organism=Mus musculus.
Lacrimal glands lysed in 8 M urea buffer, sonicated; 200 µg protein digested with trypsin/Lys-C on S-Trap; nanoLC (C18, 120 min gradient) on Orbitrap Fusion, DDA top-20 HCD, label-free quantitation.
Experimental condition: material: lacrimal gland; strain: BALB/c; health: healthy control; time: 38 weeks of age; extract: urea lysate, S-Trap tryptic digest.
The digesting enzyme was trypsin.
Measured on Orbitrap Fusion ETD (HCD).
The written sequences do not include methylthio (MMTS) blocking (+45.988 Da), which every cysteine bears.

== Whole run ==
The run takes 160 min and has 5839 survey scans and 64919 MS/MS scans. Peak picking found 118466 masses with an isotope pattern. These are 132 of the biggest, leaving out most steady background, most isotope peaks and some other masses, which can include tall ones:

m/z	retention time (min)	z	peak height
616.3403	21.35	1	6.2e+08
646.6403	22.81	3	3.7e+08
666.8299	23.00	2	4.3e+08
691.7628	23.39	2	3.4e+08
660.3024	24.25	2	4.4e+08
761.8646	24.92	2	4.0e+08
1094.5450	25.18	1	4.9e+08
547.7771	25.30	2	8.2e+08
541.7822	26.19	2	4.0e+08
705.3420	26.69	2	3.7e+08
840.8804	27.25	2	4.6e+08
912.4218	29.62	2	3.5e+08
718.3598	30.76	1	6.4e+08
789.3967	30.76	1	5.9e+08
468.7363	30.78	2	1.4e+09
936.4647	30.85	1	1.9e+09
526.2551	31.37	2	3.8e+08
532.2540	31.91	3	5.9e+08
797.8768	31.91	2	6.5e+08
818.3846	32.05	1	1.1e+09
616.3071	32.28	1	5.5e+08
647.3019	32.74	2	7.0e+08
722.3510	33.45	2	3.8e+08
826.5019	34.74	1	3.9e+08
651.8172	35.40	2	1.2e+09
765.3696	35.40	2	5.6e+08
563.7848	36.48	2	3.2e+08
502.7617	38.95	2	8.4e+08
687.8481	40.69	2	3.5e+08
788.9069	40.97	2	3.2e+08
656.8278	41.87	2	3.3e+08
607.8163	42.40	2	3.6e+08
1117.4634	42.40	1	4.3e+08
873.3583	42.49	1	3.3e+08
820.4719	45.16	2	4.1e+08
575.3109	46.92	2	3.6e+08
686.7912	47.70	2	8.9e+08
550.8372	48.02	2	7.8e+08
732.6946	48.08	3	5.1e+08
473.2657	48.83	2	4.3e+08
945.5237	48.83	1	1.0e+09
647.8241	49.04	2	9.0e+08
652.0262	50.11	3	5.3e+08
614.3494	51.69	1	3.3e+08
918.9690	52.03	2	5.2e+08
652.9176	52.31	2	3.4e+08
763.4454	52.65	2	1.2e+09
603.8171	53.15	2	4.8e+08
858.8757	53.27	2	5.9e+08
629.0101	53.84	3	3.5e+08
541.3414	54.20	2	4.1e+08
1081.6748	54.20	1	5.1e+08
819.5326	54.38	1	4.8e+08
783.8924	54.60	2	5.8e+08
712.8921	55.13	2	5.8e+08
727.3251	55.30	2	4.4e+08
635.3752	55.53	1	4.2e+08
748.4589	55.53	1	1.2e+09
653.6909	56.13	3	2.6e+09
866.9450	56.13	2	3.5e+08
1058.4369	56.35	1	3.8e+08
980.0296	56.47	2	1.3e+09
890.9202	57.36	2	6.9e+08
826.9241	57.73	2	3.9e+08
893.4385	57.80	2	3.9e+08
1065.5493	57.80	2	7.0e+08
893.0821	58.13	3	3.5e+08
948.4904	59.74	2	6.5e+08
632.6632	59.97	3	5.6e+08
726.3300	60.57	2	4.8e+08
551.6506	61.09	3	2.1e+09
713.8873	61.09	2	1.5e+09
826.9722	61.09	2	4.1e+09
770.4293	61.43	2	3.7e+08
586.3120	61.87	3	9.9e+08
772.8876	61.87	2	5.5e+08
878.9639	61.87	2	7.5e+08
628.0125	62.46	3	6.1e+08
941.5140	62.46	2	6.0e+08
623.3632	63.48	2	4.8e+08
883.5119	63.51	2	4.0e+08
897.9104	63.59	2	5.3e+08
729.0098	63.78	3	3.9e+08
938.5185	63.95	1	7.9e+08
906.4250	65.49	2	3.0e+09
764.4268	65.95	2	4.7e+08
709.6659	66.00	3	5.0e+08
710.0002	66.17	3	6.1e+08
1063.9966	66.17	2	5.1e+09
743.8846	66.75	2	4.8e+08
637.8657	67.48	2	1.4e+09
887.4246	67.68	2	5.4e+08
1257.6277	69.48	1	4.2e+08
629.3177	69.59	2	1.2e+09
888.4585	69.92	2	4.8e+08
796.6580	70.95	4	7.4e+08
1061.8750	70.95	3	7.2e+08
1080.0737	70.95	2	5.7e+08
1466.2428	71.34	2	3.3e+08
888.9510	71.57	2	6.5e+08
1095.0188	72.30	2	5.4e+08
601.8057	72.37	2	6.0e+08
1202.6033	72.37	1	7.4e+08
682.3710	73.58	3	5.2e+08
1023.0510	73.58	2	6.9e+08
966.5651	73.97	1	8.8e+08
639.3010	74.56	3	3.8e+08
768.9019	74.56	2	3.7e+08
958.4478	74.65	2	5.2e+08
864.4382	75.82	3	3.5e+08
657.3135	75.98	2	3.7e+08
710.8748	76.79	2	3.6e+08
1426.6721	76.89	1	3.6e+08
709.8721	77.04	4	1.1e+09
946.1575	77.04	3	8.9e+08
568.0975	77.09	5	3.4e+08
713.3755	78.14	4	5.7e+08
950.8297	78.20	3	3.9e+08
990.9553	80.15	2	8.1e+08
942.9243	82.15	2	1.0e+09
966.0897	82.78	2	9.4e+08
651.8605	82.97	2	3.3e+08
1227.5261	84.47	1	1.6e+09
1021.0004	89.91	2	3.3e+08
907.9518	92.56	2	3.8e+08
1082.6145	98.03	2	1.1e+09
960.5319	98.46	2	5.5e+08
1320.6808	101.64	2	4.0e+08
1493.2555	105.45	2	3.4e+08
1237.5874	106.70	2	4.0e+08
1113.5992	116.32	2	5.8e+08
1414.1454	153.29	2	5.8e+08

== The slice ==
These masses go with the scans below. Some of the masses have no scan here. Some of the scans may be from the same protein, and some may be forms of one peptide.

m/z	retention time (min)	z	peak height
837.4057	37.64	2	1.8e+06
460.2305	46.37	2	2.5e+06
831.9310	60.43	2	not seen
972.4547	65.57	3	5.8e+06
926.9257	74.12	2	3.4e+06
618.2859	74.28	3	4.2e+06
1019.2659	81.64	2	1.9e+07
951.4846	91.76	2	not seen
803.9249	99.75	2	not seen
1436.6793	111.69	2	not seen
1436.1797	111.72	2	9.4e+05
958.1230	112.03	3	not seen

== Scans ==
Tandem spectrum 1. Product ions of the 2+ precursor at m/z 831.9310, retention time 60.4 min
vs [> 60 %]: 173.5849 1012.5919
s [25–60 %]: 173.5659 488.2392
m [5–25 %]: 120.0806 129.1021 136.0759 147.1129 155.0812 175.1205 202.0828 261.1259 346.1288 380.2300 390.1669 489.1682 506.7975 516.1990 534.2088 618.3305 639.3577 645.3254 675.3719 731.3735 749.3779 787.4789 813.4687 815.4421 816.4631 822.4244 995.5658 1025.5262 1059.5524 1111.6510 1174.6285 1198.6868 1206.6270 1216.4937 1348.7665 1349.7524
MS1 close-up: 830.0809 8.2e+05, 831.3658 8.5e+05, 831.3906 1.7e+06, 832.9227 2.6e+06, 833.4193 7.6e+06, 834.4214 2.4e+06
Possible sequences: {"CTLTSVPQTQALLNK": 0.90}
From: Protein transport protein Sec24A (Sec24a, Q3U2P1)
Fragment ions:
y1-H2O	129.1021
y1	147.1129
b3-H2O	346.1288
y9^2	506.7975
b5-H2O	534.2088
y7	787.4789
y9-NH3	995.5658
y9	1012.5919
y10	1111.6510
y11	1198.6868

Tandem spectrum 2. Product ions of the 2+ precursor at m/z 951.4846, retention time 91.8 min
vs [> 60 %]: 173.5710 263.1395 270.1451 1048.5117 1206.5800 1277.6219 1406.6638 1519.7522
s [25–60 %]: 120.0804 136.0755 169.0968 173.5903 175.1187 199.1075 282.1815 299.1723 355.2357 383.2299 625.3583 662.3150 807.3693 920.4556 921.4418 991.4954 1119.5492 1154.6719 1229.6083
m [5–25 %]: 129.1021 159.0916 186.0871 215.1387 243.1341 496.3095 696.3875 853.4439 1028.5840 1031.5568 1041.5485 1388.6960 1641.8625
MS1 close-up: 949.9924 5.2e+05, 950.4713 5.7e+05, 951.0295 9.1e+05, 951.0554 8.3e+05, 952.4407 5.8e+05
Possible sequences: {"TPAILEASAGAIQNLCAGR": 0.99}
From: Catenin delta-1 (Ctnnd1, P30999)
Fragment ions:
internal-PA	169.0968
y1	175.1187
b2	199.1075
internal-LE-CO	215.1387
internal-LE	243.1341
b3	270.1451
internal-PAI	282.1815
a4	355.2357
b4	383.2299
b5	496.3095
b6	625.3583
b7	696.3875
y7	807.3693
y8	920.4556
y9	991.4954
y10	1048.5117
y11	1119.5492
y12	1206.5800
y13	1277.6219
y14	1406.6638
y15	1519.7522

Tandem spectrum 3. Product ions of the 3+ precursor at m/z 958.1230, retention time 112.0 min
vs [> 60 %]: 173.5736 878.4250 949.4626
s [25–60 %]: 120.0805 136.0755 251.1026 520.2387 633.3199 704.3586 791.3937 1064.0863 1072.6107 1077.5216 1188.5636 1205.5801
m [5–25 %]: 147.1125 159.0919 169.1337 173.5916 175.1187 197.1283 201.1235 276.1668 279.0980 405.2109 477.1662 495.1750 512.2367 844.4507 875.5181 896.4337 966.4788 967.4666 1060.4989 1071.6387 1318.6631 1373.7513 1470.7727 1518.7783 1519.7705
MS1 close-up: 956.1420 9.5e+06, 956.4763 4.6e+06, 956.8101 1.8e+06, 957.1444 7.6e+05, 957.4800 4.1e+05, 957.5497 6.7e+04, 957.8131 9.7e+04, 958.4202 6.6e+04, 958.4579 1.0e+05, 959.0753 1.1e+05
Possible sequences: {"DYDTFSPVAEDISLLQQASSALDETR via the M+1 peak": 0.99}
From: Activating signal cointegrator 1 complex subunit 2 (Ascc2, Q91WR3)
Fragment ions:
imm F	120.0805
imm Y	136.0755
internal-PV-CO	169.1337
y1	175.1187
internal-PV	197.1283
internal-IS	201.1235
a2	251.1026
y2	276.1668
b2	279.0980
y3	405.2109
b4-H2O	477.1662
b4	495.1750
internal-PVAED	512.2367
y4	520.2387
y5	633.3199
y6	704.3586
y7	791.3937
y8	878.4250
y9	949.4626
y10-NH3	1060.4989
y10	1077.5216
y11-NH3	1188.5636
y11	1205.5801
y12	1318.6631
y14	1518.7783
y14+i	1519.7705

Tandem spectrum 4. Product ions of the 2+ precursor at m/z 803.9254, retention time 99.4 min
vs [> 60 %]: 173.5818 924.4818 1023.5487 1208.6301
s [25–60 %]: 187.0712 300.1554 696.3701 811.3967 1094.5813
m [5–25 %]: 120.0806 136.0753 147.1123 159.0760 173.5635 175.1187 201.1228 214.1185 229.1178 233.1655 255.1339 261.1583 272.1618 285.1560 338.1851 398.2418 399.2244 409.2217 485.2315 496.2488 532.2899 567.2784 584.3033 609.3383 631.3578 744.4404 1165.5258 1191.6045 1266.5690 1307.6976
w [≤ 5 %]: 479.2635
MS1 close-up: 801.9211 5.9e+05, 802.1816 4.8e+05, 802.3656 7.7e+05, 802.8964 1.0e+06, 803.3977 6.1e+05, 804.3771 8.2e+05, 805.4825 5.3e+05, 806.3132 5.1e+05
Possible sequences: {"DALVNAVIDSLSAYR": 0.99}
From: Protein transport protein Sec24A (Sec24a, Q3U2P1)
Fragment ions:
imm Y	136.0753
a2	159.0760
y1	175.1187
b2	187.0712
internal-SL	201.1228
internal-VN	214.1185
internal-ID	229.1178
a3	272.1618
internal-VNA	285.1560
b3	300.1554
y2	338.1851
internal-ALVN	398.2418
b4	399.2244
y3	409.2217
y4	496.2488
b6-NH3	567.2784
b6	584.3033
y5	609.3383
y6	696.3701
y7	811.3967
y8	924.4818
y9	1023.5487
y10	1094.5813
y11-NH3	1191.6045
y11	1208.6301
y12	1307.6976

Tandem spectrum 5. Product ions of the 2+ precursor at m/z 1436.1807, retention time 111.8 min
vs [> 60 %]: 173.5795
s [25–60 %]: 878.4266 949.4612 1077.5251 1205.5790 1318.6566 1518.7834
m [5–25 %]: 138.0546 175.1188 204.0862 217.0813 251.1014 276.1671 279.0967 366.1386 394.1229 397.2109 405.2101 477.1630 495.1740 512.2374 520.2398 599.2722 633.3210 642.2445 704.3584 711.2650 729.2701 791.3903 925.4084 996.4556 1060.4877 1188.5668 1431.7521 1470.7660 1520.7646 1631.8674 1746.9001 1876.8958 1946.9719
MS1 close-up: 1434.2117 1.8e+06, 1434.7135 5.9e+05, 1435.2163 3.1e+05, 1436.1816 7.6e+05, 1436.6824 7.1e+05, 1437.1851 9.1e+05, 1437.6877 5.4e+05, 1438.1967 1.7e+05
Possible sequences: {"DYDTFSPVAEDISLLQQASSALDETR": 0.99}
From: Activating signal cointegrator 1 complex subunit 2 (Ascc2, Q91WR3)
Fragment ions:
y1	175.1188
internal-DT	217.0813
a2	251.1014
y2	276.1671
b2	279.0967
b3	394.1229
internal-PVAE	397.2109
y3	405.2101
b4-H2O	477.1630
b4	495.1740
internal-PVAED	512.2374
y4	520.2398
y5	633.3210
b5	642.2445
y6	704.3584
b6-H2O	711.2650
b6	729.2701
y7	791.3903
y8	878.4266
b8	925.4084
y9	949.4612
y10-NH3	1060.4877
y10	1077.5251
y11-NH3	1188.5668
y11	1205.5790
y12	1318.6566
y13	1431.7521
y14	1518.7834
y15	1631.8674
y16	1746.9001
y18	1946.9719

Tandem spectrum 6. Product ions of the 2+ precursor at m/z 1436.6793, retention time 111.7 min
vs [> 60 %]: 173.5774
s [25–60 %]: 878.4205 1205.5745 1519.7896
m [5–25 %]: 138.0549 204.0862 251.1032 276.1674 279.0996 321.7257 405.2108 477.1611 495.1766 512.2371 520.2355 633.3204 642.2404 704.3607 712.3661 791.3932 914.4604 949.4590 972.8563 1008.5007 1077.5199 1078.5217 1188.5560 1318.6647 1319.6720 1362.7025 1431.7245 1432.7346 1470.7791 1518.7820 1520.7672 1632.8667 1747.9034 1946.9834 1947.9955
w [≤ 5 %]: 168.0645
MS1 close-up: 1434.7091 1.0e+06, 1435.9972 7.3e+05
Possible sequences: {"DYDTFSPVAEDISLLQQASSALDETR via the M+1 peak": 0.99}
From: Activating signal cointegrator 1 complex subunit 2 (Ascc2, Q91WR3)
Fragment ions:
a2	251.1032
y2	276.1674
b2	279.0996
y3	405.2108
b4-H2O	477.1611
b4	495.1766
internal-PVAED	512.2371
y4	520.2355
y5	633.3204
b5	642.2404
y6	704.3607
y7	791.3932
y8	878.4205
y9	949.4590
y10	1077.5199
y10+i	1078.5217
y11-NH3	1188.5560
y11	1205.5745
y12	1318.6647
y12+i	1319.6720
y13	1431.7245
y13+i	1432.7346
y14	1518.7820
y14+i	1519.7896
y18	1946.9834
y18+i	1947.9955

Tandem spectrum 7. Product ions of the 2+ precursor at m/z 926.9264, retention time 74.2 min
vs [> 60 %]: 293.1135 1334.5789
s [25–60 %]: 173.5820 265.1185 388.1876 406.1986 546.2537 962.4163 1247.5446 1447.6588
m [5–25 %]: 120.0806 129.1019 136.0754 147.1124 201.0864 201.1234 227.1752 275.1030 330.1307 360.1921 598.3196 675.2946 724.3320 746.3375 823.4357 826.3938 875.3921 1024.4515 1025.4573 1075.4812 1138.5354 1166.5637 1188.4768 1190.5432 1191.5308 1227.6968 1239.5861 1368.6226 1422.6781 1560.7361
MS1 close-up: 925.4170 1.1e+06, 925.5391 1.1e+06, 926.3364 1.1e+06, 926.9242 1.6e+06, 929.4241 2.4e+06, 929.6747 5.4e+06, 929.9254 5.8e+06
Possible sequences: {"EYLLSGDISEAEHCLK": 0.99}
From: Programmed cell death protein 4 (Pdcd4, Q61823)
Fragment ions:
y1-H2O	129.1019
imm Y	136.0754
y1	147.1124
internal-EA	201.0864
internal-LS	201.1234
internal-LL	227.1752
a2	265.1185
b2-H2O	275.1030
b2	293.1135
internal-EAE	330.1307
b3-H2O	388.1876
b3	406.1986
y4	546.2537
y5	675.2946
y13^2	724.3320
y6	746.3375
y7	875.3921
y8	962.4163
y9	1075.4812
y11	1247.5446
y12	1334.5789
y13	1447.6588
y14	1560.7361

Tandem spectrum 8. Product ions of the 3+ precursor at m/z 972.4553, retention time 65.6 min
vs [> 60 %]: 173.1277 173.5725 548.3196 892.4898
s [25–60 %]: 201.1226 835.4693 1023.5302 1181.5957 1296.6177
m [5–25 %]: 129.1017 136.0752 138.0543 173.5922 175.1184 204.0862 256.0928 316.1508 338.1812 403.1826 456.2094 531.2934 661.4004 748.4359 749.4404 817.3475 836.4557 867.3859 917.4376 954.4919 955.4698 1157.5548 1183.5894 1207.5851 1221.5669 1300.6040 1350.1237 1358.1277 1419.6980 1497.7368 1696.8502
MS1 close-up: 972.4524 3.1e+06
Possible sequences: {"SLDSAETYSQHAQ[Deamidated]SLDGTMGSSIPLYR": 0.55, "SLDSAETYSQHAQSLDGTMGSSIPLYR via the M+1 peak": 0.20}
Deamidation and a 13C precursor both add about 1 Da.
From: Sorbin and SH3 domain-containing protein 2 (Sorbs2, Q3UTJ2), if the peptide is right
Fragment ions (first sequence):
imm Y	136.0752
a2	173.1277
y1	175.1184
b2	201.1226
b3	316.1508
y2	338.1812
b4	403.1826
b5-H2O	456.2094
y4-NH3	531.2934
y4	548.3196
y5	661.4004
y6	748.4359
y7	835.4693
b8	867.3859
y8	892.4898
y17^2	917.4376
y9	1023.5302
y11	1181.5957
y22^2	1221.5669
y12	1296.6177
y24^2	1300.6040
y25^2	1358.1277
y16	1696.8502

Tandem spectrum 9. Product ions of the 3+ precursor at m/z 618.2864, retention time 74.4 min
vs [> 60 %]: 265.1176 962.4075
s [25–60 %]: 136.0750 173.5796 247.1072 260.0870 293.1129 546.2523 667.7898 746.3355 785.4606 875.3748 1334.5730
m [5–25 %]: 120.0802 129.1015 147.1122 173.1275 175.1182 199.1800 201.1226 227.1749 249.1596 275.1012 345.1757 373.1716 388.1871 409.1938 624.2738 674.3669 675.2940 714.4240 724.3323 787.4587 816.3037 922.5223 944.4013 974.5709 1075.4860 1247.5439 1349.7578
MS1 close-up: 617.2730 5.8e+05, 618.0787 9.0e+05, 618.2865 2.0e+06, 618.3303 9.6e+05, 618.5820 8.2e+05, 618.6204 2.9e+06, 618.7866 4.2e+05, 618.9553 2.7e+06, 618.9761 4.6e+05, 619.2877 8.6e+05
Same neutral mass as scan 7, at another charge and at about the same time. Shared peaks include that scan's y5, y6, y7, y8, y9, y11, y12 and y13^2.
Possible sequences: {"EYLLSGDISEAEHCLK": 0.99}
From: Programmed cell death protein 4 (Pdcd4, Q61823)
Fragment ions:
y1-H2O	129.1015
imm Y	136.0750
y1	147.1122
internal-LS-CO	173.1275
internal-LL-CO	199.1800
internal-LS	201.1226
internal-LL	227.1749
internal-SGD	260.0870
a2	265.1176
b2-H2O	275.1012
b2	293.1129
internal-LSGD	373.1716
b3-H2O	388.1871
y3	409.1938
y4	546.2523
y11^2	624.2738
y12^2	667.7898
y5	675.2940
y13^2	724.3323
y6	746.3355
y7	875.3748
y8-H2O	944.4013
y8	962.4075
y9	1075.4860
y11	1247.5439
y12	1334.5730

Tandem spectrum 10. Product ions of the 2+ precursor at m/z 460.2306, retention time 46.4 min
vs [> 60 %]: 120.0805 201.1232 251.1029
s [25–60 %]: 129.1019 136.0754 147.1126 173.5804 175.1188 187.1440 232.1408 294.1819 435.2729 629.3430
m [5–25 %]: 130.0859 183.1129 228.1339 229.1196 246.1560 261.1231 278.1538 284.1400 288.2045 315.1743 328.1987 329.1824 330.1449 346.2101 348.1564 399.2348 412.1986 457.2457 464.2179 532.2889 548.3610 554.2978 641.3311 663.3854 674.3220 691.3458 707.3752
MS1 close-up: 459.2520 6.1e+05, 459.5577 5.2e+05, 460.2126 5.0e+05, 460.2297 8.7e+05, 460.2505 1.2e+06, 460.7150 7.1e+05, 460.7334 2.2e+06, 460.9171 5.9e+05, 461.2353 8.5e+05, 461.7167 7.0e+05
Possible sequences: {"DLNLGEMK": 0.75}
From: Programmed cell death protein 4 (Pdcd4, Q61823), if the peptide is right
Fragment ions:
y1-H2O	129.1019
y1-NH3	130.0859
y1	147.1126
a2	201.1232
b2	229.1196
y2	278.1538
y4	464.2179
y6-NH3	674.3220
y6	691.3458

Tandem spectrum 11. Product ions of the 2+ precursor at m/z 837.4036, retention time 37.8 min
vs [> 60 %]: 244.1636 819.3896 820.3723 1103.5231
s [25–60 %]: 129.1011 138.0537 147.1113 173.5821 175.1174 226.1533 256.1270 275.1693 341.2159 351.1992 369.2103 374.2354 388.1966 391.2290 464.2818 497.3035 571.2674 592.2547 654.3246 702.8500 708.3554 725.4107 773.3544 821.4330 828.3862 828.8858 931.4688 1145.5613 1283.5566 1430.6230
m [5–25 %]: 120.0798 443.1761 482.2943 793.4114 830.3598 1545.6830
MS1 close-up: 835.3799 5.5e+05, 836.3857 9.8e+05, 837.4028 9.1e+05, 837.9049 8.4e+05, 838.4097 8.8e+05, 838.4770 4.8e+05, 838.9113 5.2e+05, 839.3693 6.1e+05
Possible sequences: {"KPTEDPANDTVDFPK": 0.90}
From: Catenin delta-1 (Ctnnd1, P30999)
Fragment ions:
imm F	120.0798
y1-H2O	129.1011
y1	147.1113
b2	226.1533
y2	244.1636
y3	391.2290
b5	571.2674
y14^2	773.3544
p-H2O^2	828.3862
p-NH3^2	828.8858
y10	1103.5231
b12	1283.5566
b13	1430.6230
y14	1545.6830

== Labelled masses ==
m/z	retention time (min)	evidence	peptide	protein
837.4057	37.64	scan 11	KPTEDPANDTVDFPK	Ctnnd1
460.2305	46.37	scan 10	DLNLGEMK (uncertain)	Pdcd4, if the peptide is right
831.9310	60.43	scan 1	CTLTSVPQTQALLNK	Sec24a
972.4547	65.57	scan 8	SLDSAETYSQHAQ[Deamidated]SLDGTMGSSIPLYR (uncertain)	Sorbs2, if the peptide is right
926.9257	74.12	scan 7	EYLLSGDISEAEHCLK	Pdcd4
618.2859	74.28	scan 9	EYLLSGDISEAEHCLK	Pdcd4
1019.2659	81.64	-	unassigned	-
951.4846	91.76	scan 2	TPAILEASAGAIQNLCAGR	Ctnnd1
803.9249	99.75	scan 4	DALVNAVIDSLSAYR	Sec24a
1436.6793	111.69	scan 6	DYDTFSPVAEDISLLQQASSALDETR via the M+1 peak	Ascc2
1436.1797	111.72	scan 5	DYDTFSPVAEDISLLQQASSALDETR	Ascc2
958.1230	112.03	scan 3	DYDTFSPVAEDISLLQQASSALDETR via the M+1 peak	Ascc2

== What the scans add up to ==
- Scans 1 and 4: 2 peptides of Protein transport protein Sec24A (Sec24a, Q3U2P1). These scans cover residues 385-399 and 862-876 of its 1090 residues.
- Scans 2 and 11: 2 peptides of Catenin delta-1 (Ctnnd1, P30999). These scans cover residues 634-648 and 677-695 of its 938 residues.